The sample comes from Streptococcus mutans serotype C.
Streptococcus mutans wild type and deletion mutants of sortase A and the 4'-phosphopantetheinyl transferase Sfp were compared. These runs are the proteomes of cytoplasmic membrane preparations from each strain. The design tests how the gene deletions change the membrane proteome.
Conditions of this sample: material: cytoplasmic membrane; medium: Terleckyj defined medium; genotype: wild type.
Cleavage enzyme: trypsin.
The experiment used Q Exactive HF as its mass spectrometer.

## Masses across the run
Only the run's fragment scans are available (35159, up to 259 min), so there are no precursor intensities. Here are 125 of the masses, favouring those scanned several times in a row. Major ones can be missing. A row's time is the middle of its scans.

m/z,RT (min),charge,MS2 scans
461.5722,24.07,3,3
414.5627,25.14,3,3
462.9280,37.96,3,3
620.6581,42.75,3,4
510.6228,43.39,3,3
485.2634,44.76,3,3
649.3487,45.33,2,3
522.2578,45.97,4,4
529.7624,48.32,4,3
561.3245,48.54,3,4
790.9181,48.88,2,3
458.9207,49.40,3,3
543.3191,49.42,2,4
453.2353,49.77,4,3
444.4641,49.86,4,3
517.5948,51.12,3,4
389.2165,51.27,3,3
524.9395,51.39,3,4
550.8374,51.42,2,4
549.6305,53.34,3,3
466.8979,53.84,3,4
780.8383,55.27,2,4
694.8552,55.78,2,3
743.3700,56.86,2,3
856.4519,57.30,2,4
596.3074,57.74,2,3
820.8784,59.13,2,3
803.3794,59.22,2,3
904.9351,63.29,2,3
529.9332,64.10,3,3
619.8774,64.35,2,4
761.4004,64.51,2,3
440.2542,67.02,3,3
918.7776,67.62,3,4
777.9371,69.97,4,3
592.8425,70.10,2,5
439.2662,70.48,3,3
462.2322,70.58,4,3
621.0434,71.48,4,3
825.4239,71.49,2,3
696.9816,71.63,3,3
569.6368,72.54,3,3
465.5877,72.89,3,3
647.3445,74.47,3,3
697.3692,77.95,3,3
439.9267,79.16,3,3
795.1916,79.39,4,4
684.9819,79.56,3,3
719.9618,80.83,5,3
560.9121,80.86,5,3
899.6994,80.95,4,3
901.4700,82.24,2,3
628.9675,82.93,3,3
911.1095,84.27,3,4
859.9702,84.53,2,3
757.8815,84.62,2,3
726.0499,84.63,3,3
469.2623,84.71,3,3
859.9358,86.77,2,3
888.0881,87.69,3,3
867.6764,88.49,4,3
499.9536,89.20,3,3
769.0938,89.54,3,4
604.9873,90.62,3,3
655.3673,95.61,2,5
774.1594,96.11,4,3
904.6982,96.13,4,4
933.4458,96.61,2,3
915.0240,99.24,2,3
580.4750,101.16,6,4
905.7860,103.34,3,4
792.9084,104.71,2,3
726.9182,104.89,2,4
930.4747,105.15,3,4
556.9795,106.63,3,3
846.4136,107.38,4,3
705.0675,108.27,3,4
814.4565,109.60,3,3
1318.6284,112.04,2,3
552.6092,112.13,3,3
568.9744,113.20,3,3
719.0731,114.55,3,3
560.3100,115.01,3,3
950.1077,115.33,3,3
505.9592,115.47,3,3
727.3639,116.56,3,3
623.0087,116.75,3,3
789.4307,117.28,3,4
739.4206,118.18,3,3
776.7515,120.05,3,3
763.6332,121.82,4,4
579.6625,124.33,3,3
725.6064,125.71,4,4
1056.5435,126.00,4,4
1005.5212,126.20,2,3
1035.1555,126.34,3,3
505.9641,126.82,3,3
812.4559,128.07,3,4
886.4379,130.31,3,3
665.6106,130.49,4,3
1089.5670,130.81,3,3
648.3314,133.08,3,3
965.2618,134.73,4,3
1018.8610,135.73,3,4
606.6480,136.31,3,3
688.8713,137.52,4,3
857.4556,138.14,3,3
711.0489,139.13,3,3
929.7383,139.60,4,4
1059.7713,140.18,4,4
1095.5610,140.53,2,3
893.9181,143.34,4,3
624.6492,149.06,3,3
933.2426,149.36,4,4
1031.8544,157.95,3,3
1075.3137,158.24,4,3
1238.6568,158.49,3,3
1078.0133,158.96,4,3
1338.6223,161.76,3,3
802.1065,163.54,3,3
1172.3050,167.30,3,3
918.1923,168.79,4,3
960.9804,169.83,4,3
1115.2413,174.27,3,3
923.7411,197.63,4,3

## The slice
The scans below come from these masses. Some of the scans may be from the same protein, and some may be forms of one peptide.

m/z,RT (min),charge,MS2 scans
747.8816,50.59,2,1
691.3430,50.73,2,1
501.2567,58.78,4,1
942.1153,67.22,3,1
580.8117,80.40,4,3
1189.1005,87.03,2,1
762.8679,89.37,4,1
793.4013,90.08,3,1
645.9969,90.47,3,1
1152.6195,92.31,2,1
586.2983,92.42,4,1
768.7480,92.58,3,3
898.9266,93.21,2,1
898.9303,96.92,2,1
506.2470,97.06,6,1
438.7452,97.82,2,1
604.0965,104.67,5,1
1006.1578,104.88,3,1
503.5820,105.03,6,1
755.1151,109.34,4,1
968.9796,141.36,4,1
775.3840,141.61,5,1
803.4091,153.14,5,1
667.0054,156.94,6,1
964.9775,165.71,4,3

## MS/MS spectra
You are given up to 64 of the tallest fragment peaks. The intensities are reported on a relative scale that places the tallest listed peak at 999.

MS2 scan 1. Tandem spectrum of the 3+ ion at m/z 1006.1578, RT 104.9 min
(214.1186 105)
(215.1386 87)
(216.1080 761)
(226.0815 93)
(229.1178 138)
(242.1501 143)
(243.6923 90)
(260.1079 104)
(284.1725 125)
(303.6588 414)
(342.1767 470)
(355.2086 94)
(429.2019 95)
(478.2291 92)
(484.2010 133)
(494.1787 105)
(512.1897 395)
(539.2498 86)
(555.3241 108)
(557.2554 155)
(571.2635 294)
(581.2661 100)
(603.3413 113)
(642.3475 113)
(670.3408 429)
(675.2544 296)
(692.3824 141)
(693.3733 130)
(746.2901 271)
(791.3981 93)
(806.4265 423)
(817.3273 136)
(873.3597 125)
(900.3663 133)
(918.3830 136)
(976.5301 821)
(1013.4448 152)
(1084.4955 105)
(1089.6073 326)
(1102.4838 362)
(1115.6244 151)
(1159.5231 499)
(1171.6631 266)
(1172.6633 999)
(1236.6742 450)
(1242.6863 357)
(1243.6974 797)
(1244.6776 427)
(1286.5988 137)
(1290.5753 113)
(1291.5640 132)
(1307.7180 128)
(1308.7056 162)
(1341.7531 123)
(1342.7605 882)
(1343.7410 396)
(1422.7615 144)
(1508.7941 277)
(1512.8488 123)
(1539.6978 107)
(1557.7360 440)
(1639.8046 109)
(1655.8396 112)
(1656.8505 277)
Peptide call: ENMHYAATLAGMAFSNAFLGINHSLAHK
Probability: 99%
Protein: Aldehyde-alcohol dehydrogenase (adhE, A0AAX1K2M4)
Labelled peaks: 226.0815 b2-H2O | 242.1501 internal LAG | 260.1079 internal AGM | 284.1725 y2 | 355.2086 y3 | 494.1787 b4-H2O | 512.1897 b4 | 555.3241 y5 | 571.2635 b11-H2O++ | 675.2544 b5 | 692.3824 y6 | 746.2901 b6 | 806.4265 y7 | 817.3273 b7 | 900.3663 b8-H2O | 918.3830 b8 | 976.5301 y9 | 1013.4448 b9-H2O | 1084.4955 b10-H2O | 1089.6073 y10 | 1159.5231 b11 | 1236.6742 y11 | 1307.7180 y12 | 1508.7941 y14

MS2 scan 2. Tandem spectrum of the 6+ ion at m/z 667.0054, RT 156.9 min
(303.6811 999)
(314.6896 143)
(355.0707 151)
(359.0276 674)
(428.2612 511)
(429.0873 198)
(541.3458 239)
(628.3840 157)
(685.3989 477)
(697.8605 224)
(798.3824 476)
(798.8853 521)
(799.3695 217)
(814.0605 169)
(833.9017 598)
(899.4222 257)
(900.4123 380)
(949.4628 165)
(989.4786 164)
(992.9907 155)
Peptide call: RTVALSGLDTLSHALESYVSVMASDFTRPWSMEAIR
Probability: 60%
Other candidates: something else [40%]
Protein: Aldehyde-alcohol dehydrogenase (adhE, A0AAX1K2M4), if the peptide is right
Labelled peaks: 314.6896 b6++ | 428.2612 b4 | 541.3458 b5 | 628.3840 b6 | 685.3989 b7 | 798.3824 y13++ | 798.8853 y13++ M+1 | 833.9017 y14++ | 899.4222 y15++ | 989.4786 y8

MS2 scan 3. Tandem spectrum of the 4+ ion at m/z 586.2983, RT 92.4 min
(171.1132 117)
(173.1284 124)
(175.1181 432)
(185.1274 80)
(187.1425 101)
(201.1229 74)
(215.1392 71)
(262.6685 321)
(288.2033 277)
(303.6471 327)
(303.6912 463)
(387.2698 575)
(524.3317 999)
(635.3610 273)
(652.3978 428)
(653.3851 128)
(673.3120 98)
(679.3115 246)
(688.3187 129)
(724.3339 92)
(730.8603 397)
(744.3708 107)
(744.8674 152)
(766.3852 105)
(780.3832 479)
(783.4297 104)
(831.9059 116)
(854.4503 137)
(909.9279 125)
Peptide call: TGGEFGLPHGLAISIAMQHVIR + a calcium ion in place of two protons (+37.947 Da) (site open)
Probability: 40%
Other candidates: something else [60%]
Protein: Aldehyde-alcohol dehydrogenase (adhE, A0AAX1K2M4), if the peptide is right
Labelled peaks: 171.1132 internal GL | 173.1284 internal IS-CO | 175.1181 y1 | 185.1274 internal LA | 201.1229 internal IS | 262.6685 y4++ | 288.2033 y2 | 387.2698 y3 | 524.3317 y4 | 635.3610 y5-NH3 | 652.3978 y5 | 679.3115 b14-H2O++ | 688.3187 b14++ | 744.8674 b15++ | 780.3832 b16++ | 783.4297 y6 | 854.4503 y7 | 909.9279 b18++

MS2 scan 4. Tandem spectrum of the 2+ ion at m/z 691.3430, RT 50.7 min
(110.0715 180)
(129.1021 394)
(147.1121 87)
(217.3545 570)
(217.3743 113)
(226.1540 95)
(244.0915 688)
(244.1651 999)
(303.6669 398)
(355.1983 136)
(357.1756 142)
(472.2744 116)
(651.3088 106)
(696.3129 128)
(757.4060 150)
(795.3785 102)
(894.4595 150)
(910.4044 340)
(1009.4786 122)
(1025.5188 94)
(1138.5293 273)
Peptide call: DQLMHAVDVEPK
Probability: 99%
Protein: Aldehyde-alcohol dehydrogenase (adhE, A0AAX1K2M4)
Labelled peaks: 110.0715 H immonium | 129.1021 y1-H2O | 147.1121 y1 | 226.1540 y2-H2O | 244.0915 b2 | 244.1651 y2 | 355.1983 y3-H2O | 357.1756 b3 | 472.2744 y4 | 696.3129 b6 | 757.4060 y7 | 795.3785 b7 | 894.4595 y8 | 910.4044 b8 | 1009.4786 b9

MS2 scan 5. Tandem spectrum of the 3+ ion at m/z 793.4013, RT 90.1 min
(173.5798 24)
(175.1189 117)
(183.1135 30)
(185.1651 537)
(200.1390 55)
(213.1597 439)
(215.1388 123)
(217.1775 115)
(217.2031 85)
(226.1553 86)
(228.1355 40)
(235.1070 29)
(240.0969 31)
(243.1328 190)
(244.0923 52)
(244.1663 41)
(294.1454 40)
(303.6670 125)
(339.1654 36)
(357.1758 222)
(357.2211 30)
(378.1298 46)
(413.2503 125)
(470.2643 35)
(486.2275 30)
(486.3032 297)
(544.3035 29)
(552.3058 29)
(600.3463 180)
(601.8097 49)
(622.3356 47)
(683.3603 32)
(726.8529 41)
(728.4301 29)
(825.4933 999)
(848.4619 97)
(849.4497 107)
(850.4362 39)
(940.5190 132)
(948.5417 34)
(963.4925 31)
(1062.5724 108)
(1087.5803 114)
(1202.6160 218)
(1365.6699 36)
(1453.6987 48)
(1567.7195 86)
Peptide call: LVIENLEDSYN[Deamidated]FDPKNPTLR
Probability: 99%
Protein: Aldehyde-alcohol dehydrogenase (adhE, A0AAX1K2M4)
Labelled peaks: 175.1189 y1 | 185.1651 a2 | 200.1390 internal NL-CO | 213.1597 b2 | 215.1388 internal TL | 226.1553 internal PK | 228.1355 internal NL | 243.1328 internal IE | 244.0923 internal EN | 339.1654 internal IEN-H2O | 357.1758 internal IEN | 378.1298 internal N[Deamidated]FD | 413.2503 y7++ | 486.3032 y4 | 544.3035 y9++ | 552.3058 b5-NH3 | 600.3463 y5 | 601.8097 y10++ | 726.8529 y12++ | 825.4933 y7 | 940.5190 y8 | 1087.5803 y9 | 1202.6160 y10 | 1365.6699 y11

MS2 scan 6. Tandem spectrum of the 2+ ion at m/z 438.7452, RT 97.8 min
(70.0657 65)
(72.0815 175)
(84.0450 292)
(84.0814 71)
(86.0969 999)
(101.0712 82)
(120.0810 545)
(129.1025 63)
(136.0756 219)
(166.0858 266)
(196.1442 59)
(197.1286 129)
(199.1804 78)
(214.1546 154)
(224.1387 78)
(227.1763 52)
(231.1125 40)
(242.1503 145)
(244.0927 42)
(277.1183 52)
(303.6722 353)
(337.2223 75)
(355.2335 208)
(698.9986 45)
Peptide call: QLLIDQF
Probability: 85%
Other candidates: something else [15%]
Protein: Aldehyde-alcohol dehydrogenase (adhE, A0AAX1K2M4)
Labelled peaks: 84.0450 Q-NH3 immonium | 86.0969 L/I immonium | 101.0712 a1 | 120.0810 F immonium | 166.0858 y1 | 199.1804 internal LL-CO | 214.1546 a2 | 224.1387 b2-H2O | 227.1763 internal LL | 242.1503 b2 | 244.0927 internal DQ | 277.1183 y2-NH3 | 337.2223 b3-H2O | 355.2335 b3

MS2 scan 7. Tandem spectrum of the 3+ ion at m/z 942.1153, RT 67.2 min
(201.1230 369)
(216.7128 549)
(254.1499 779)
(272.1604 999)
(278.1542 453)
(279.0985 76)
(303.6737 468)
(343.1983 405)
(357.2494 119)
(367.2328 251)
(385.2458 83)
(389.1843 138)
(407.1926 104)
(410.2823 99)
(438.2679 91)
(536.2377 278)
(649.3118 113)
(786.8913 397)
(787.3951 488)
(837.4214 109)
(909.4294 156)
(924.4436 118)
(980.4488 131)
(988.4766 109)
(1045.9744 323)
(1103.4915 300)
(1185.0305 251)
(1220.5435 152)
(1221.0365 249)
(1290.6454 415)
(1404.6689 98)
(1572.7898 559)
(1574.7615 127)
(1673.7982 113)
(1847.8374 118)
Peptide call: LASLAYDDQC[Propionamide]TPANPRQPYIEEMK
Probability: 90%
Protein: Aldehyde-alcohol dehydrogenase (adhE, A0AAX1K2M4)
Labelled peaks: 201.1230 internal SL | 254.1499 b3-H2O | 272.1604 b3 | 278.1542 y2 | 279.0985 internal YD | 343.1983 internal ASLA | 357.2494 a4 | 367.2328 b4-H2O | 385.2458 b4 | 389.1843 y3-H2O | 407.1926 y3 | 438.2679 b5-H2O | 536.2377 y4 | 649.3118 y5 | 786.8913 y13++ | 787.3951 y13++ M+1 | 837.4214 y14++ | 909.4294 y7 | 924.4436 y15++ | 988.4766 y16++ | 1045.9744 y17++ | 1103.4915 y18++ | 1185.0305 y19++ | 1220.5435 y20++ | 1221.0365 y20++ M+1 | 1290.6454 y10 | 1404.6689 y11 | 1572.7898 y13 | 1673.7982 y14

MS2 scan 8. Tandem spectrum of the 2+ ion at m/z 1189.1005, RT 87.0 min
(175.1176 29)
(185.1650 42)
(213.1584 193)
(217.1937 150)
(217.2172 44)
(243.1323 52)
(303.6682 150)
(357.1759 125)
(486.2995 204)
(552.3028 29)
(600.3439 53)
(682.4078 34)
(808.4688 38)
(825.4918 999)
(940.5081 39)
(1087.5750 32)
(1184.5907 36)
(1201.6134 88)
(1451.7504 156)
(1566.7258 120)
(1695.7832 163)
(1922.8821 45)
Against scan 5, the neutral mass is about 1.00 Da lighter. Shared peaks include that scan's b2, y1, y4, y5, y7, y8 and y9. Moved by the same mass: scan 5's y10 to 1201.6134.
Peptide call: LVIENLEDSYNFDPKNPTLR
Probability: 99%
Protein: Aldehyde-alcohol dehydrogenase (adhE, A0AAX1K2M4)
Labelled peaks: 175.1176 y1 | 185.1650 a2 | 213.1584 b2 | 243.1323 internal IE | 357.1759 internal IEN | 486.2995 y4 | 552.3028 b5-NH3 | 600.3439 y5 | 682.4078 b6 | 808.4688 y7-NH3 | 825.4918 y7 | 940.5081 y8 | 1087.5750 y9 | 1184.5907 y10-NH3 | 1201.6134 y10 | 1451.7504 y12 | 1566.7258 y13 | 1695.7832 y14 | 1922.8821 y16

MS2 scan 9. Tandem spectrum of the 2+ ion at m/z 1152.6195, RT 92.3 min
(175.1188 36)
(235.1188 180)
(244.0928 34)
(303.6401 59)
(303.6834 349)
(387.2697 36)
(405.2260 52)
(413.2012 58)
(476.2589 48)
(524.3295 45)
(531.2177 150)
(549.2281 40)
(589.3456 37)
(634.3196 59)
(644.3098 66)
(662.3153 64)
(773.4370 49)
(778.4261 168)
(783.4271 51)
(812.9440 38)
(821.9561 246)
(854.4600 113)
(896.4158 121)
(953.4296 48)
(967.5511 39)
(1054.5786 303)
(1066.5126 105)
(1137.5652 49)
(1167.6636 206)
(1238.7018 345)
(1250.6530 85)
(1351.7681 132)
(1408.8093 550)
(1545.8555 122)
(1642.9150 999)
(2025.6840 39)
Peptide call: TGGEFGLPHGLAISIAMQHVIR
Probability: 99%
Protein: Aldehyde-alcohol dehydrogenase (adhE, A0AAX1K2M4)
Labelled peaks: 175.1188 y1 | 235.1188 internal PH | 244.0928 internal GGE | 387.2697 y3 | 405.2260 internal GLPH | 476.2589 internal PHGLA | 524.3295 y4 | 531.2177 b6-H2O | 549.2281 b6 | 589.3456 internal PHGLAI | 634.3196 a7 | 644.3098 b7-H2O | 662.3153 b7 | 773.4370 y14++ | 783.4271 y6 | 812.9440 y15-H2O++ | 821.9561 y15++ | 854.4600 y7 | 896.4158 b9 | 953.4296 b10 | 967.5511 y8 | 1054.5786 y9 | 1066.5126 b11 | 1137.5652 b12 | 1167.6636 y10 | 1238.7018 y11 | 1250.6530 b13 | 1351.7681 y12 | 1408.8093 y13 | 1545.8555 y14 | 1642.9150 y15

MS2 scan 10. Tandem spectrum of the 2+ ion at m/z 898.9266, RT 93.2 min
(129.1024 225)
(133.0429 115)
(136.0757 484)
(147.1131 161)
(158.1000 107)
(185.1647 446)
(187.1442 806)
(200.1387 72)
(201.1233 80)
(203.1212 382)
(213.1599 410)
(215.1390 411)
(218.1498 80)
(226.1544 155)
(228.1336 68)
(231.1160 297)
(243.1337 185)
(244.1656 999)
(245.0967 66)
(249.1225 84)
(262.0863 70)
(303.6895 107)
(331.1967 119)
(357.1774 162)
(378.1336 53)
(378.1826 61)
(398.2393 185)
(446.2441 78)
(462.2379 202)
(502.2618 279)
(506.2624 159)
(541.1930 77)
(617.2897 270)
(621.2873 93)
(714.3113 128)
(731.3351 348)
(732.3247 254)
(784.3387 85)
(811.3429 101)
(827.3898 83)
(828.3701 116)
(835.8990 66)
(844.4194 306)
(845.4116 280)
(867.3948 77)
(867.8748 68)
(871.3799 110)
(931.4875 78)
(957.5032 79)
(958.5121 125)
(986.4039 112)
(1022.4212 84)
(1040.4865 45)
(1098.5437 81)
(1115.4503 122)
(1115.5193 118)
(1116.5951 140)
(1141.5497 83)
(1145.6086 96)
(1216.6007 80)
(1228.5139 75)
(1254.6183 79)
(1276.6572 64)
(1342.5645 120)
Relative to scan 5, the neutral mass is about 581.34 Da lighter. Recurring here: that scan's b2. Shifted by that mass: scan 5's y10 to 621.2873 (y5 here), y11 to 784.3387 (y6 here).
Peptide call: LVIENLEDSYN[Deamidated]FDPK
Probability: 99%
Protein: Aldehyde-alcohol dehydrogenase (adhE, A0AAX1K2M4)
Labelled peaks: 129.1024 y1-H2O | 136.0757 Y immonium | 147.1131 y1 | 185.1647 a2 | 213.1599 b2 | 226.1544 y2-H2O | 244.1656 y2 | 357.1774 internal IEN | 506.2624 y4 | 541.1930 internal YN[Deamidated]FD | 621.2873 y5 | 784.3387 y6 | 871.3799 y7 | 986.4039 y8 | 1115.4503 y9 | 1228.5139 y10 | 1342.5645 y11

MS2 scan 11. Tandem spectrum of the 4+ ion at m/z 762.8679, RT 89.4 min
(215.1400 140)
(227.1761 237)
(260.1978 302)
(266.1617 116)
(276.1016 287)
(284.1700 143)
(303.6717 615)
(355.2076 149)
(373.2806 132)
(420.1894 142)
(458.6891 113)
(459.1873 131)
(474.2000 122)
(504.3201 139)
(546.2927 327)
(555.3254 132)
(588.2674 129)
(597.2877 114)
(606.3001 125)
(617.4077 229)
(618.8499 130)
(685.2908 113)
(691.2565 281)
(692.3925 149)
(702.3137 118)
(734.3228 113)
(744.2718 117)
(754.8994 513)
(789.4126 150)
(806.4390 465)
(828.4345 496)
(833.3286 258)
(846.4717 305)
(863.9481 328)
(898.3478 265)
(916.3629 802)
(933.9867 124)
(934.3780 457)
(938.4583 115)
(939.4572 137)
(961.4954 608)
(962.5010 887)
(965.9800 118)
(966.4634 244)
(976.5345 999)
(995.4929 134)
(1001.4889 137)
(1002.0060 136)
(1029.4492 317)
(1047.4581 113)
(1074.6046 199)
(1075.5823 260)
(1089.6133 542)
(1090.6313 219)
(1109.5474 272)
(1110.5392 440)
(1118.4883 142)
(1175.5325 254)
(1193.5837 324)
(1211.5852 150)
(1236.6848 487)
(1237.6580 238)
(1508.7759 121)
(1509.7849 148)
Compared with scan 1, the neutral mass is about 31.99 Da heavier. Recurring here: scan 1's y3, y5, y6, y7, y9, y10, y11 and y14.
Peptide call: ENM[Oxidation]HYAATLAGM[Oxidation]AFSNAFLGINHSLAHK
Probability: 99%
Protein: Aldehyde-alcohol dehydrogenase (adhE, A0AAX1K2M4)
Labelled peaks: 215.1400 internal TL | 266.1617 y2-H2O | 276.1016 internal AGM[Oxidation] | 284.1700 y2 | 355.2076 y3 | 420.1894 internal AFSN | 458.6891 b8-H2O++ | 459.1873 b8-H2O++ M+1 | 555.3254 y5 | 588.2674 b11++ | 618.8499 y11++ | 691.2565 b5 | 692.3925 y6 | 744.2718 b6-H2O | 754.8994 y14++ | 789.4126 y7-NH3 | 806.4390 y7 | 828.4345 y15++ | 833.3286 b7 | 863.9481 y16++ | 916.3629 b8-H2O | 933.9867 y18-CH4SO++ | 934.3780 b8 | 965.9800 y18++ | 976.5345 y9 | 1001.4889 y19++ | 1029.4492 b9-H2O | 1047.4581 b9 | 1089.6133 y10 | 1118.4883 b10 | 1175.5325 b11 | 1236.6848 y11 | 1508.7759 y14 | 1509.7849 y14 M+1

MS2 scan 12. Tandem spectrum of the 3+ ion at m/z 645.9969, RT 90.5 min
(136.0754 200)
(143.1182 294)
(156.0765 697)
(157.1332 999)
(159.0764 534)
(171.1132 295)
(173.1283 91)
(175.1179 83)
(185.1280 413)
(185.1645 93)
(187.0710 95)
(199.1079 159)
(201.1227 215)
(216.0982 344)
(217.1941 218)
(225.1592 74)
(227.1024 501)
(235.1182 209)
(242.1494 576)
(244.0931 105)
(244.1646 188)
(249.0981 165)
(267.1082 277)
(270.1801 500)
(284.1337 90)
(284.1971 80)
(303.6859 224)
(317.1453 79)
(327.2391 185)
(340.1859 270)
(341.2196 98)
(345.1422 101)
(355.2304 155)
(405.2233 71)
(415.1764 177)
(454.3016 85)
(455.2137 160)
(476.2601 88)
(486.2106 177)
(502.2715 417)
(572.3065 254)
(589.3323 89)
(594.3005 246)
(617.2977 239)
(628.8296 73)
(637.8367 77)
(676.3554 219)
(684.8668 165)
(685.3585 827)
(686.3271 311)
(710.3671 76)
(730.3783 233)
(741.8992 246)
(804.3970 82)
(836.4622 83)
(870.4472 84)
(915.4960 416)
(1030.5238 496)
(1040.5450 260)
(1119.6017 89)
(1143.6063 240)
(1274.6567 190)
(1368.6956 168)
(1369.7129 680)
Against scan 9, the neutral mass is about 368.26 Da lighter. Shifted by that mass: scan 9's y4 to 156.0765 (y1 here), y6 to 415.1764 (y3 here), y7 to 486.2106 (y4 here), y9 to 686.3271 (y6 here), y11 to 870.4472 (y8 here).
Peptide call: TGGEFGLPHGLAISIAMQH
Probability: 99%
Protein: Aldehyde-alcohol dehydrogenase (adhE, A0AAX1K2M4)
Labelled peaks: 156.0765 y1 | 159.0764 b2 | 216.0982 b3 | 242.1494 internal GLA | 244.0931 internal GGE | 267.1082 y2-NH3 | 284.1337 y2 | 317.1453 a4 | 345.1422 b4 | 355.2304 internal GLAI | 405.2233 internal GLPH | 415.1764 y3 | 476.2601 internal PHGLA | 486.2106 y4 | 628.8296 y12-H2O++ | 637.8367 y12++ | 686.3271 y6 | 870.4472 y8 | 1040.5450 y10 | 1274.6567 y12

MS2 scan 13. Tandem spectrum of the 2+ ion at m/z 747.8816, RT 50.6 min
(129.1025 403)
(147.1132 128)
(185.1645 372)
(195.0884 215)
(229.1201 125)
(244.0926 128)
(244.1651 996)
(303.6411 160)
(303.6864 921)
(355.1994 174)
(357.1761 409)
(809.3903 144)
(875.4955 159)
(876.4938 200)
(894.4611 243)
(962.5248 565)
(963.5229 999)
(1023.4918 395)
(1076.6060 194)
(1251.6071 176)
Against scan 4, the neutral mass is about 113.08 Da heavier. The peaks in common include scan 4's y1, y2 and y8. Shifted by that mass: scan 4's b2 to 357.1761 (b3 here), b6 to 809.3903 (b7 here), b8 to 1023.4918 (b9 here).
Peptide call: IDQLMHAVDVEPK
Probability: 99%
Protein: Aldehyde-alcohol dehydrogenase (adhE, A0AAX1K2M4)
Labelled peaks: 129.1025 y1-H2O | 147.1132 y1 | 229.1201 b2 | 244.1651 y2 | 355.1994 y3-H2O | 357.1761 b3 | 809.3903 b7 | 894.4611 y8 | 1023.4918 b9 | 1251.6071 b11

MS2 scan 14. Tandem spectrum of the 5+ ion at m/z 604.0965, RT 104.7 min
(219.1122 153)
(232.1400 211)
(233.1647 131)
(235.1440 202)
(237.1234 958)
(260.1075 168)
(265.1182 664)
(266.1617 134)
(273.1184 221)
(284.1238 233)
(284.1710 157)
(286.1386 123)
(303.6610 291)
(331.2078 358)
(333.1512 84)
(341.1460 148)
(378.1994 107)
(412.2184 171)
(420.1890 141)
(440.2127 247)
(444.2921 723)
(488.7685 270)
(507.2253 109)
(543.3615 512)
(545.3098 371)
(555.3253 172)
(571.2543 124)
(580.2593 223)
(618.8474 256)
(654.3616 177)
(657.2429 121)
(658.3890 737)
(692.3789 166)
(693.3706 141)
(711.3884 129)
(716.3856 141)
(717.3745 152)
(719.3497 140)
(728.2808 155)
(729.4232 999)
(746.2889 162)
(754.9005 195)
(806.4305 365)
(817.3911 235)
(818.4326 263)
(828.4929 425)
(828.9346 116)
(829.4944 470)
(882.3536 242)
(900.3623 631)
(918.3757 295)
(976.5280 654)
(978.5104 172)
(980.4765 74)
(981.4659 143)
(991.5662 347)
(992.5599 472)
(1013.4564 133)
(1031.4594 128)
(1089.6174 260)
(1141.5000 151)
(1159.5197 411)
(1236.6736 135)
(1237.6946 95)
The same neutral mass as scan 1, at another charge and at about the same time. The peaks in common include that scan's b11, y2, y5, y6, y7, y9, y10 and y11.
Peptide call: ENMHYAATLAGMAFSNAFLGINHSLAHK
Probability: 99%
Protein: Aldehyde-alcohol dehydrogenase (adhE, A0AAX1K2M4)
Labelled peaks: 260.1075 internal AGM | 266.1617 y2-H2O | 273.1184 internal SNA | 284.1710 y2 | 420.1890 internal AFSN | 488.7685 y9++ | 507.2253 b9-H2O++ | 545.3098 y10++ | 555.3253 y5 | 571.2543 b11-H2O++ | 580.2593 b11++ | 618.8474 y11++ | 654.3616 y12++ | 657.2429 b5-H2O | 692.3789 y6 | 711.3884 y13++ | 728.2808 b6-H2O | 746.2889 b6 | 754.9005 y14++ | 806.4305 y7 | 900.3623 b8-H2O | 918.3757 b8 | 976.5280 y9 | 1013.4564 b9-H2O | 1031.4594 b9 | 1089.6174 y10 | 1141.5000 b11-H2O | 1159.5197 b11 | 1236.6736 y11
Probable co-eluting peptide: TYLPADGVYVADVIVGR (3+), giving 232.1400 y2 | 265.1182 b2 | 331.2078 y3 | 378.1994 b3 | 444.2921 y4 | 543.3615 y5 | 658.3890 y6 | 729.4232 y7 | 828.4929 y8 | 980.4765 b9

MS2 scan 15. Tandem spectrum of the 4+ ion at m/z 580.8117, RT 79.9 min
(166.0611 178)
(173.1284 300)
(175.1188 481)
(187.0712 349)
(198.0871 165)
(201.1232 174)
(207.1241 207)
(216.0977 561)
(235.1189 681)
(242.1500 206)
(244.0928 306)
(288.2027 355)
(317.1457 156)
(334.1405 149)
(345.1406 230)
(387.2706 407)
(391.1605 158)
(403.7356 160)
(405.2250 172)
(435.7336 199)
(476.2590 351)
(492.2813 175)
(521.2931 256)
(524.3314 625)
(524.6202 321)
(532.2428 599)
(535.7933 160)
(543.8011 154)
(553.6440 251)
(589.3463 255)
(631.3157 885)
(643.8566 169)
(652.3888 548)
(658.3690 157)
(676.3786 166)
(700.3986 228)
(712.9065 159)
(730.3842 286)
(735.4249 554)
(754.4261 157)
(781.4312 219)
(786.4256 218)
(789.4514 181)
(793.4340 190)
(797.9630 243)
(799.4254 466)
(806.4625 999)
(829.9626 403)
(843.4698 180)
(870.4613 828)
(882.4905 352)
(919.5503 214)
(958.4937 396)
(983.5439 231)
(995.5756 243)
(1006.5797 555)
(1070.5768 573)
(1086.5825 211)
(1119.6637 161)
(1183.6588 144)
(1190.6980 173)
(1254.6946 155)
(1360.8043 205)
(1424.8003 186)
Relative to scan 9, this peptide measures about 15.99 Da heavier. The peaks in common include scan 9's y1, y3 and y4. Shifted by that mass: scan 9's y6 to 799.4254, y7 to 870.4613, y8 to 983.5439, y9 to 1070.5768, y10 to 1183.6588.
Peptide call: TGGEFGLPHGLAISIAM[Oxidation]QHVIR
Probability: 99%
Protein: Aldehyde-alcohol dehydrogenase (adhE, A0AAX1K2M4)
Labelled peaks: 173.1284 internal IS-CO | 175.1188 y1 | 187.0712 internal GE | 198.0871 b3-H2O | 201.1232 internal IS | 207.1241 internal PH-CO | 216.0977 b3 | 235.1189 internal PH | 242.1500 internal GLA | 244.0928 internal GGE | 288.2027 y2 | 317.1457 a4 | 334.1405 internal GEF | 345.1406 b4 | 387.2706 y3 | 391.1605 internal GGEF | 403.7356 y7-CH4SO++ | 405.2250 internal GLPH | 435.7336 y7++ | 476.2590 internal PHGLA | 492.2813 y8++ | 521.2931 y14+++ | 524.3314 y4 | 535.7933 y9++ | 553.6440 y15+++ | 589.3463 internal PHGLAI | 652.3888 y5 | 712.9065 y13++ | 735.4249 y6-CH4SO | 781.4312 y14++ | 797.9630 y15-CH4SO++ | 799.4254 y6 | 806.4625 y7-CH4SO | 829.9626 y15++ | 870.4613 y7 | 919.5503 y8-CH4SO | 983.5439 y8 | 1006.5797 y9-CH4SO | 1070.5768 y9 | 1119.6637 y10-CH4SO | 1183.6588 y10 | 1190.6980 y11-CH4SO | 1254.6946 y11 | 1360.8043 y13-CH4SO | 1424.8003 y13
Probable co-eluting peptide: ETILSIKDLVVNENR (3+), giving 631.3157 y5 | 730.3842 y6 | 843.4698 y7 | 958.4937 y8 | 1086.5825 y9

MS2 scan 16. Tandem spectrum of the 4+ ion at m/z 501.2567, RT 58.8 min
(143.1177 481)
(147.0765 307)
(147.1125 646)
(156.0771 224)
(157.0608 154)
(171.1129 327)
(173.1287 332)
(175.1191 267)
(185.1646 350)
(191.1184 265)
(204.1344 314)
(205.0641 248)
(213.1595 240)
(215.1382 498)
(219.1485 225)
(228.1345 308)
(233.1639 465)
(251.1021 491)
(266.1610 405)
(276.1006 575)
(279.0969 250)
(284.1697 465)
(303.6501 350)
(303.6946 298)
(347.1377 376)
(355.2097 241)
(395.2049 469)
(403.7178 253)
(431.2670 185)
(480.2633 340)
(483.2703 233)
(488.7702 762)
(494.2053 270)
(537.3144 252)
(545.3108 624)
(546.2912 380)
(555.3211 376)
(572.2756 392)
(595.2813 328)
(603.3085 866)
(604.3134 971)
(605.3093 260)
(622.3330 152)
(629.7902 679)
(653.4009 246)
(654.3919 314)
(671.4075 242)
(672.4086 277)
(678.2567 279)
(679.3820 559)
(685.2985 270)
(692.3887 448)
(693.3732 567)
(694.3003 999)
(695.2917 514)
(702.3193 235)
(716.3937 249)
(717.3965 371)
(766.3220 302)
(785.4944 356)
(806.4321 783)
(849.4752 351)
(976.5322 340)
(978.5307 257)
Against scan 11, the neutral mass is about 1046.44 Da lighter. Shared peaks include scan 11's y2, y3, y5, y6, y7 and y9.
Peptide call: AGM[Oxidation]AFSNAFLGINHSLAHK
Probability: 99%
Protein: Aldehyde-alcohol dehydrogenase (adhE, A0AAX1K2M4)
Labelled peaks: 147.1125 y1 | 266.1610 y2-H2O | 276.1006 b3 | 284.1697 y2 | 347.1377 b4 | 355.2097 y3 | 395.2049 y7-NH3++ | 403.7178 y7++ | 431.2670 internal FLGI | 480.2633 y9-NH3++ | 488.7702 y9++ | 494.2053 b5 | 537.3144 y5-H2O | 545.3108 y10++ | 555.3211 y5 | 678.2567 b7-NH3 | 692.3887 y6 | 695.2917 b7 | 702.3193 b8-CH4SO | 766.3220 b8 | 806.4321 y7 | 976.5322 y9

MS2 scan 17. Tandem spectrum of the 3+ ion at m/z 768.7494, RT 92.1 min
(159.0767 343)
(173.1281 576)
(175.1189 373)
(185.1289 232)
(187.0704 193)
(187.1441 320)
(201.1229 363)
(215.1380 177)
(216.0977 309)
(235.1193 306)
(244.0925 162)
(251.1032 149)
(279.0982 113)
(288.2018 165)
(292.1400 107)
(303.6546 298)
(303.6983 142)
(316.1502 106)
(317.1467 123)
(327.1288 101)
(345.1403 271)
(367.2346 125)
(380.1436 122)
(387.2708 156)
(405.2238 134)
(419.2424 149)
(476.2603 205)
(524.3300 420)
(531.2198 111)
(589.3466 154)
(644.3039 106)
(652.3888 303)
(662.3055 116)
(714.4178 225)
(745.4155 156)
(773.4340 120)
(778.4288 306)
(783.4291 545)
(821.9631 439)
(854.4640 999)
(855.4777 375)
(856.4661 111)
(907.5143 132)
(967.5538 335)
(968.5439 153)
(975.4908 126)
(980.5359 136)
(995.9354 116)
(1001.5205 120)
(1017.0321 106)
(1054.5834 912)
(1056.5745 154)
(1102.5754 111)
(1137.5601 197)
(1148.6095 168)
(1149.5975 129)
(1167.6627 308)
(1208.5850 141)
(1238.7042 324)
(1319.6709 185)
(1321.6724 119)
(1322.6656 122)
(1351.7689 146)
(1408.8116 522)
Same neutral mass as scan 9, in a different charge state and at about the same time. Shared peaks include that scan's y7, y8, y9, y10, y11, y13, y14++ and y15++.
Peptide call: TGGEFGLPHGLAISIAMQHVIR
Probability: 99%
Protein: Aldehyde-alcohol dehydrogenase (adhE, A0AAX1K2M4)
Labelled peaks: 159.0767 b2 | 173.1281 internal IS-CO | 175.1189 y1 | 185.1289 internal LA | 187.0704 internal GE | 201.1229 internal IS | 216.0977 b3 | 235.1193 internal PH | 244.0925 internal GGE | 288.2018 y2 | 292.1400 internal PHG | 317.1467 a4 | 327.1288 b4-H2O | 345.1403 b4 | 387.2708 y3 | 405.2238 internal GLPH | 476.2603 internal PHGLA | 524.3300 y4 | 531.2198 b6-H2O | 589.3466 internal PHGLAI | 644.3039 b7-H2O | 652.3888 y5 | 662.3055 b7 | 773.4340 y14++ | 783.4291 y6 | 821.9631 y15++ | 854.4640 y7 | 967.5538 y8 | 1054.5834 y9 | 1137.5601 b12 | 1167.6627 y10 | 1238.7042 y11 | 1319.6709 b14-H2O | 1408.8116 y13

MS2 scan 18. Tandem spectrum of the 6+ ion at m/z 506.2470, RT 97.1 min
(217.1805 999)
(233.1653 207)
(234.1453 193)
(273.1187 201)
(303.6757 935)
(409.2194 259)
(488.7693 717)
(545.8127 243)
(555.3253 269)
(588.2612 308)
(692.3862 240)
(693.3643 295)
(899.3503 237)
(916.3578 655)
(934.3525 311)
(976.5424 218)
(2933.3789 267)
Against scan 11, this peptide measures about 16.00 Da lighter. Recurring here: that scan's b11++, y5, y6 and y9.
Peptide call: ENM[Oxidation]HYAATLAGMAFSNAFLGINHSLAHK
Probability: 60%
Other candidates: something else [40%]
Protein: Aldehyde-alcohol dehydrogenase (adhE, A0AAX1K2M4), if the peptide is right
Labelled peaks: 273.1187 internal SNA | 409.2194 internal HSLA | 488.7693 y9++ | 555.3253 y5 | 588.2612 b11++ | 692.3862 y6 | 916.3578 b8-H2O | 976.5424 y9

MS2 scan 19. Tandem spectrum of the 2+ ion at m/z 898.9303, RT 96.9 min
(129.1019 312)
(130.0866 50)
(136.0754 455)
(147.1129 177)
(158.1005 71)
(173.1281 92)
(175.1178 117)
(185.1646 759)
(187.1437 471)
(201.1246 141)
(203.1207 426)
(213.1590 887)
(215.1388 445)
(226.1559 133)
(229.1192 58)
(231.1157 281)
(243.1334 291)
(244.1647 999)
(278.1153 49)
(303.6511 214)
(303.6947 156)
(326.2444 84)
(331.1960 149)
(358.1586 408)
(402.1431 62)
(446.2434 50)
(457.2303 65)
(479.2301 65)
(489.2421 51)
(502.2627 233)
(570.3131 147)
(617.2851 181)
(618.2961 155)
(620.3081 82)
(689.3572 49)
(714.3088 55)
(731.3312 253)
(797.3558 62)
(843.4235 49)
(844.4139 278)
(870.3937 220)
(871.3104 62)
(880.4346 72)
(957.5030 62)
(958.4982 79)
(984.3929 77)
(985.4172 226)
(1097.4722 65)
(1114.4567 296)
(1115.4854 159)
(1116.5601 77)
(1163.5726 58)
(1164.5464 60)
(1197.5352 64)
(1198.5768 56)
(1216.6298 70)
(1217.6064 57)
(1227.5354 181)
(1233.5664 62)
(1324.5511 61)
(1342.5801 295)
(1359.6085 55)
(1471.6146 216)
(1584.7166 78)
The same precursor as scan 10, but 4 min later. A modification may sit on another residue here, which would move the fragments between the two sites. The peaks in common include that scan's b2, y1, y2 and y11.
Peptide call: LVIEN[Deamidated]LEDSYNFDPK
Probability: 99%
Protein: Aldehyde-alcohol dehydrogenase (adhE, A0AAX1K2M4)
Labelled peaks: 129.1019 y1-H2O | 130.0866 y1-NH3 | 136.0754 Y immonium | 147.1129 y1 | 185.1646 a2 | 201.1246 internal N[Deamidated]L-CO | 213.1590 b2 | 215.1388 internal IE-CO | 226.1559 y2-H2O | 229.1192 internal N[Deamidated]L | 243.1334 internal IE | 244.1647 y2 | 326.2444 b3 | 358.1586 internal IEN[Deamidated] | 457.2303 internal VIEN[Deamidated] | 489.2421 y4-NH3 | 570.3131 b5 | 620.3081 y5 | 870.3937 y7 | 985.4172 y8 | 1114.4567 y9 | 1227.5354 y10 | 1324.5511 y11-H2O | 1342.5801 y11 | 1471.6146 y12 | 1584.7166 y13

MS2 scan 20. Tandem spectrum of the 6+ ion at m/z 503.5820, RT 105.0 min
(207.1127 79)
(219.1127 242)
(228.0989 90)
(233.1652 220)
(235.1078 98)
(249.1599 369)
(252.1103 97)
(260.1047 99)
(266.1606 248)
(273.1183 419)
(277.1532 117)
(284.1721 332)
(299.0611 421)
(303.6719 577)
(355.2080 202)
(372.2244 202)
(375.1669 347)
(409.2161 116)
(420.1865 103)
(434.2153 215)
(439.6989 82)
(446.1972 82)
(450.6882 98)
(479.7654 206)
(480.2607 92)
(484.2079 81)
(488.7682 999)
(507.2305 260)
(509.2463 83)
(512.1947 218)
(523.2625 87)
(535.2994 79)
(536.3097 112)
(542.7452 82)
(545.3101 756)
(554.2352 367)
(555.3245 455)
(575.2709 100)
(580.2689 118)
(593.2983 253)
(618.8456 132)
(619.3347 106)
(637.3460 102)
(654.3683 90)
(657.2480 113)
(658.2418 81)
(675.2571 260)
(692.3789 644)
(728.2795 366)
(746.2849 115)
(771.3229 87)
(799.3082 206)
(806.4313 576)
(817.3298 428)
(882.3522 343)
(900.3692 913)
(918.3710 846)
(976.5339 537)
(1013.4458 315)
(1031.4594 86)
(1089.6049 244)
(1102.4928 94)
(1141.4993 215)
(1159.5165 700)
The same neutral mass as scan 14, in a different charge state and at about the same time. Recurring here: that scan's y6, y7, y9, y9++, y10, y10++, y11++ and y12++.
Peptide call: ENMHYAATLAGMAFSNAFLGINHSLAHK
Probability: 99%
Protein: Aldehyde-alcohol dehydrogenase (adhE, A0AAX1K2M4)
Labelled peaks: 207.1127 internal YA-CO | 219.1127 internal AF | 235.1078 internal YA | 252.1103 internal NH | 260.1047 internal AGM | 266.1606 y2-H2O | 273.1183 internal SNA | 284.1721 y2 | 355.2080 y3 | 409.2161 internal HSLA | 420.1865 internal AFSN | 450.6882 b8-H2O++ | 479.7654 y9-H2O++ | 480.2607 y9-NH3++ | 488.7682 y9++ | 507.2305 b9-H2O++ | 512.1947 b4 | 536.3097 y10-H2O++ | 542.7452 b10-H2O++ | 545.3101 y10++ | 555.3245 y5 | 580.2689 b11++ | 618.8456 y11++ | 654.3683 y12++ | 657.2480 b5-H2O | 658.2418 b5-NH3 | 675.2571 b5 | 692.3789 y6 | 728.2795 b6-H2O | 746.2849 b6 | 799.3082 b7-H2O | 806.4313 y7 | 817.3298 b7 | 900.3692 b8-H2O | 918.3710 b8 | 976.5339 y9 | 1013.4458 b9-H2O | 1031.4594 b9 | 1089.6049 y10 | 1102.4928 b10 | 1141.4993 b11-H2O | 1159.5165 b11

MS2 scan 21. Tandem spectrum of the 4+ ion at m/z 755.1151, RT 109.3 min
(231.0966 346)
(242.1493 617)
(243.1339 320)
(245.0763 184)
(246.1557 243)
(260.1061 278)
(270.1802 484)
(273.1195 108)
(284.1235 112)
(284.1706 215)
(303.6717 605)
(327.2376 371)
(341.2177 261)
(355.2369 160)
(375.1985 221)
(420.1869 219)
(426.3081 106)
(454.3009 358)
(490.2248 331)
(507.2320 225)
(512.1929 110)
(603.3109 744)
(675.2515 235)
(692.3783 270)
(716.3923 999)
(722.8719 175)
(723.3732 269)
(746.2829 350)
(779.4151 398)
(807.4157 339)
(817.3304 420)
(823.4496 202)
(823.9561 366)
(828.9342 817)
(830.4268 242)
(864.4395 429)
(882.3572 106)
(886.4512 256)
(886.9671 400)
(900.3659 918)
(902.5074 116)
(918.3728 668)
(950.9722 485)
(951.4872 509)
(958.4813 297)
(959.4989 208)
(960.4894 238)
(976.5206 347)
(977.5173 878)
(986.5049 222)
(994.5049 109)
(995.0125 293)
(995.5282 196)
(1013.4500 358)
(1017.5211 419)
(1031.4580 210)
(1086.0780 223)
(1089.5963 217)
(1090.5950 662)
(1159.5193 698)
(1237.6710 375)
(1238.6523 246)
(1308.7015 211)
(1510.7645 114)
Against scan 1, this peptide measures about 0.98 Da heavier. The peaks in common include that scan's b4, b5, b6, b7, b8, b11, y2 and y6. Moved by the same mass: scan 1's y7 to 807.4157, y9 to 977.5173, y10 to 1090.5950, y11 to 1237.6710, y12 to 1308.7015.
Peptide call: ENMHYAATLAGMAFSNAFLGIN[Deamidated]HSLAHK
Probability: 98%
Protein: Aldehyde-alcohol dehydrogenase (adhE, A0AAX1K2M4)
Labelled peaks: 242.1493 internal LAG | 260.1061 internal AGM | 273.1195 internal SNA | 284.1706 y2 | 420.1869 internal AFSN | 507.2320 b9-H2O++ | 512.1929 b4 | 675.2515 b5 | 692.3783 y6 | 746.2829 b6 | 807.4157 y7 | 817.3304 b7 | 828.9342 y15++ | 864.4395 y16++ | 900.3659 b8-H2O | 918.3728 b8 | 958.4813 y18++ | 959.4989 y9-H2O | 960.4894 y9-NH3 | 977.5173 y9 | 1013.4500 b9-H2O | 1031.4580 b9 | 1090.5950 y10 | 1159.5193 b11 | 1237.6710 y11 | 1308.7015 y12

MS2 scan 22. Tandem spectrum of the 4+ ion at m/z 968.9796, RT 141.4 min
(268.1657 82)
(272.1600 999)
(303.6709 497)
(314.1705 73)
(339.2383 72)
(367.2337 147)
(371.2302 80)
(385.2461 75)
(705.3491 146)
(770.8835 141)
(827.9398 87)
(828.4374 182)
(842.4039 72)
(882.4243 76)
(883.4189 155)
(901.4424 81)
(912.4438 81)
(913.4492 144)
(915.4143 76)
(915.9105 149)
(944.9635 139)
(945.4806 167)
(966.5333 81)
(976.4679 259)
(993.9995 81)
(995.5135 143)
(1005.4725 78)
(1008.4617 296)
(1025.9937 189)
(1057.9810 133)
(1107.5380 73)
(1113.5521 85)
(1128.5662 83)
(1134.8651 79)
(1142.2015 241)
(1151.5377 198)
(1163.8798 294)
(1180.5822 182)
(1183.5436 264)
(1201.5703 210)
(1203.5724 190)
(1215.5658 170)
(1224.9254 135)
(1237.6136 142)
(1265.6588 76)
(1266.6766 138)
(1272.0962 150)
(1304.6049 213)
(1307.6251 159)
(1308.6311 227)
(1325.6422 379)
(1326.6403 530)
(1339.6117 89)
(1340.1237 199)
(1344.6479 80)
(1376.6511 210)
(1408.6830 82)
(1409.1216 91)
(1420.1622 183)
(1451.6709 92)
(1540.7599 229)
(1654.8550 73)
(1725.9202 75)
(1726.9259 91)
Peptide call: TVALSGLDTLSHALESYVSVM[Oxidation]ASDFTRPWSM[Oxidation]EAIR
Probability: 90%
Protein: Aldehyde-alcohol dehydrogenase (adhE, A0AAX1K2M4)
Labelled peaks: 272.1600 b3 | 314.1705 internal ALE | 367.2337 b4-H2O | 371.2302 internal VALS | 385.2461 b4 | 705.3491 y11++ | 883.4189 y15-CH4SO++ | 915.4143 y15++ | 915.9105 y15++ M+1 | 976.4679 y17-CH4SO++ | 1005.4725 y8 | 1008.4617 y17++ | 1025.9937 y18-CH4SO++ | 1057.9810 y18++ | 1224.9254 y33+++ | 1266.6766 b13 | 1307.6251 y23-CH4SO++ | 1339.6117 y23++ | 1340.1237 y23++ M+1 | 1451.6709 y25++

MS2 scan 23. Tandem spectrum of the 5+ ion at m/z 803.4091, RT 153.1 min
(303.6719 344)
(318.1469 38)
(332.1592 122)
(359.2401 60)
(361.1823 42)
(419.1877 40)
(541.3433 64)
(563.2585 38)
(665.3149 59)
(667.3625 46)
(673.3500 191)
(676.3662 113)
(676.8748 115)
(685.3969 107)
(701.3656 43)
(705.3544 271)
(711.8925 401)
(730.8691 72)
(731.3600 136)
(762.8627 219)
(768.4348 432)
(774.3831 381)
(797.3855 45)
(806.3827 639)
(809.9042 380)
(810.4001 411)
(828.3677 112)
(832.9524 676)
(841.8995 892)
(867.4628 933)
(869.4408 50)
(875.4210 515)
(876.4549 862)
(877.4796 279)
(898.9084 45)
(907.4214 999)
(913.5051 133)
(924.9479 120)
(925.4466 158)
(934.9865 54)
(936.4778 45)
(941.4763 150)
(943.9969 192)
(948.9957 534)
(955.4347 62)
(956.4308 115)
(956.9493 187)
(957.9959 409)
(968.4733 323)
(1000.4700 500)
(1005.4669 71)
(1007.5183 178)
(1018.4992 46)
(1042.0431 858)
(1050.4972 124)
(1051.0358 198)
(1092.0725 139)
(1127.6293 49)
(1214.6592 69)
Peptide call: RTVALSGLDTLSHALESYVSVMASDFTRPWSM[Oxidation]EAIR
Probability: 90%
Protein: Aldehyde-alcohol dehydrogenase (adhE, A0AAX1K2M4)
Labelled peaks: 318.1469 internal SVM | 359.2401 y3 | 541.3433 b5 | 667.3625 b13-H2O++ | 673.3500 y11-CH4SO++ | 676.3662 b13++ | 685.3969 b7 | 705.3544 y11++ | 711.8925 b14++ | 730.8691 y12-CH4SO++ | 762.8627 y12++ | 768.4348 b15++ | 774.3831 y13-CH4SO++ | 797.3855 y13-H2O++ | 806.3827 y13++ | 809.9042 y14-CH4SO++ | 810.4001 y14-CH4SO++ M+1 | 832.9524 b16++ | 841.8995 y14++ | 867.4628 b17-H2O++ | 875.4210 y15-CH4SO++ | 876.4549 b17++ | 898.9084 y15-NH3++ | 907.4214 y15++ | 913.5051 b9 | 924.9479 y16-CH4SO++ | 925.4466 y16-CH4SO++ M+1 | 941.4763 y8-CH4SO | 948.9957 b18-H2O++ | 956.9493 y16++ | 957.9959 b18++ | 968.4733 y17-CH4SO++ | 1000.4700 y17++ | 1005.4669 y8 | 1007.5183 b19++ | 1042.0431 b20-H2O++ | 1051.0358 b20++ | 1092.0725 b21-NH3++ | 1127.6293 b11 | 1214.6592 b12

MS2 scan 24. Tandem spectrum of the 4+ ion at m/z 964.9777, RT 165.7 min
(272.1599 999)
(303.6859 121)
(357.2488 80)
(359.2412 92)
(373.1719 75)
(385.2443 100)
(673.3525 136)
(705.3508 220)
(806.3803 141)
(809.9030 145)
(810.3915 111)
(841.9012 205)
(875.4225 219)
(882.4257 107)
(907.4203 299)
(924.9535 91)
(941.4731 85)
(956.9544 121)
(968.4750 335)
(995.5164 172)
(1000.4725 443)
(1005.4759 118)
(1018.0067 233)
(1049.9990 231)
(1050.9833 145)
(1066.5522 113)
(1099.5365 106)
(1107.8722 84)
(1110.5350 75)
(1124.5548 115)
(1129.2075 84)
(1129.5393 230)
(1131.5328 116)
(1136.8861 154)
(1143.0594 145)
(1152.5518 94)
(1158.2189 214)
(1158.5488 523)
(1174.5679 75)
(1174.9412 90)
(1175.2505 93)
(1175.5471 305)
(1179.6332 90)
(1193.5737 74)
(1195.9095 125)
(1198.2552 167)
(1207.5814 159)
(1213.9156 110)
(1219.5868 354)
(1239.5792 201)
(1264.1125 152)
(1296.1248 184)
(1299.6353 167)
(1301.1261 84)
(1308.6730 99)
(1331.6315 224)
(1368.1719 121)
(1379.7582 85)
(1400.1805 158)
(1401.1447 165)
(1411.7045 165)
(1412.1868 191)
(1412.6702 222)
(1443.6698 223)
Compared with scan 22, the neutral mass is about 16.01 Da lighter. The peaks in common include that scan's b3, b4, y8 and y11++. Moved by the same mass, divided by the ion's charge: scan 22's y15++ to 907.4203, y17++ to 1000.4725, y18++ to 1049.9990, y23++ to 1331.6315, y25++ to 1443.6698.
Peptide call: TVALSGLDTLSHALESYVSVMASDFTRPWSM[Oxidation]EAIR
Probability: 99%
Protein: Aldehyde-alcohol dehydrogenase (adhE, A0AAX1K2M4)
Labelled peaks: 272.1599 b3 | 357.2488 a4 | 359.2412 y3 | 373.1719 internal SGLD | 385.2443 b4 | 673.3525 y11-CH4SO++ | 705.3508 y11++ | 806.3803 y13++ | 809.9030 y14-CH4SO++ | 841.9012 y14++ | 875.4225 y15-CH4SO++ | 907.4203 y15++ | 924.9535 y16-CH4SO++ | 956.9544 y16++ | 968.4750 y17-CH4SO++ | 1000.4725 y17++ | 1005.4759 y8 | 1018.0067 y18-CH4SO++ | 1049.9990 y18++ | 1099.5365 y19-CH4SO++ | 1129.2075 y30+++ | 1129.5393 y30+++ M+1 | 1131.5328 y19++ | 1158.2189 y31+++ | 1158.5488 y31+++ M+1 | 1195.9095 y32+++ | 1219.5868 y33+++ | 1239.5792 y21++ | 1264.1125 y22-CH4SO++ | 1296.1248 y22++ | 1299.6353 y23-CH4SO++ | 1331.6315 y23++ | 1379.7582 b14 | 1400.1805 y24++ | 1443.6698 y25++

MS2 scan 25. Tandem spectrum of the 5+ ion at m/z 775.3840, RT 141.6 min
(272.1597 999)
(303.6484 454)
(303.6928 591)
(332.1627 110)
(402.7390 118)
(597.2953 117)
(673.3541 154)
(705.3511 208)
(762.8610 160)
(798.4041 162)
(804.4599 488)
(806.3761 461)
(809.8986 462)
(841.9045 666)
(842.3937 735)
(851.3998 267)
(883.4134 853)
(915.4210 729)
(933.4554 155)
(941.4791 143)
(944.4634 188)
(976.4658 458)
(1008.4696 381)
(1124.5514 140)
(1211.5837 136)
The same neutral mass as scan 22, at another charge and at about the same time. Recurring here: that scan's b3, y11++, y15++ and y17++.
Peptide call: TVALSGLDTLSHALESYVSVM[Oxidation]ASDFTRPWSM[Oxidation]EAIR
Probability: 60%
Other candidates: something else [40%]
Protein: Aldehyde-alcohol dehydrogenase (adhE, A0AAX1K2M4), if the peptide is right
Labelled peaks: 272.1597 b3 | 673.3541 y11-CH4SO++ | 705.3511 y11++ | 762.8610 y12++ | 798.4041 b16++ | 806.3761 y13++ | 809.8986 y14-CH4SO++ | 841.9045 y14++ | 883.4134 y15-CH4SO++ | 915.4210 y15++ | 941.4791 y8-CH4SO | 976.4658 y17-CH4SO++ | 1008.4696 y17++

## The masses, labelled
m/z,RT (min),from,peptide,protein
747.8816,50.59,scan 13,IDQLMHAVDVEPK,adhE
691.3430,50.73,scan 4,DQLMHAVDVEPK,adhE
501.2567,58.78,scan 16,AGM[Oxidation]AFSNAFLGINHSLAHK,adhE
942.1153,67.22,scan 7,LASLAYDDQC[Propionamide]TPANPRQPYIEEMK,adhE
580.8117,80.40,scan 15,TGGEFGLPHGLAISIAM[Oxidation]QHVIR,adhE
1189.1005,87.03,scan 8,LVIENLEDSYNFDPKNPTLR,adhE
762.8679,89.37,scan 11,ENM[Oxidation]HYAATLAGM[Oxidation]AFSNAFLGINHSLAHK,adhE
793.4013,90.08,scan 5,LVIENLEDSYN[Deamidated]FDPKNPTLR,adhE
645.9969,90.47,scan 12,TGGEFGLPHGLAISIAMQH,adhE
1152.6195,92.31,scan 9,TGGEFGLPHGLAISIAMQHVIR,adhE
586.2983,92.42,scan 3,TGGEFGLPHGLAISIAMQHVIR + a calcium ion in place of two protons (+37.947 Da) (site open) (only a guess),"adhE, if the peptide is right"
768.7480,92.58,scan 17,TGGEFGLPHGLAISIAMQHVIR,adhE
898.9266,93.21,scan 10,LVIENLEDSYN[Deamidated]FDPK,adhE
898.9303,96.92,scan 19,LVIEN[Deamidated]LEDSYNFDPK,adhE
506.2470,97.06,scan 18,ENM[Oxidation]HYAATLAGMAFSNAFLGINHSLAHK (uncertain),"adhE, if the peptide is right"
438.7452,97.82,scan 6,QLLIDQF,adhE
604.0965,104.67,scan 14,ENMHYAATLAGMAFSNAFLGINHSLAHK,adhE
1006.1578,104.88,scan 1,ENMHYAATLAGMAFSNAFLGINHSLAHK,adhE
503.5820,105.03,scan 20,ENMHYAATLAGMAFSNAFLGINHSLAHK,adhE
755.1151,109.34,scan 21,ENMHYAATLAGMAFSNAFLGIN[Deamidated]HSLAHK,adhE
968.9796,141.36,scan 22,TVALSGLDTLSHALESYVSVM[Oxidation]ASDFTRPWSM[Oxidation]EAIR,adhE
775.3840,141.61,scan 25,TVALSGLDTLSHALESYVSVM[Oxidation]ASDFTRPWSM[Oxidation]EAIR (uncertain),"adhE, if the peptide is right"
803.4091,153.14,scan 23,RTVALSGLDTLSHALESYVSVMASDFTRPWSM[Oxidation]EAIR,adhE
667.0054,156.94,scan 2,RTVALSGLDTLSHALESYVSVMASDFTRPWSMEAIR (uncertain),"adhE, if the peptide is right"
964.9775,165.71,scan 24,TVALSGLDTLSHALESYVSVMASDFTRPWSM[Oxidation]EAIR,adhE

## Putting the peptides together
- Scans 1, 4, 5, 6, 7, 8, 9, 10, 11, 12, 13, 14, 15, 16, 17, 19, 20, 21, 22, 23 and 24: 12 peptides of Aldehyde-alcohol dehydrogenase (adhE, A0AAX1K2M4). These scans cover residues 669-724, 730-779, 829-841 and 859-889 of its 889 residues. Scans 2, 3, 18 and 25 may belong here too.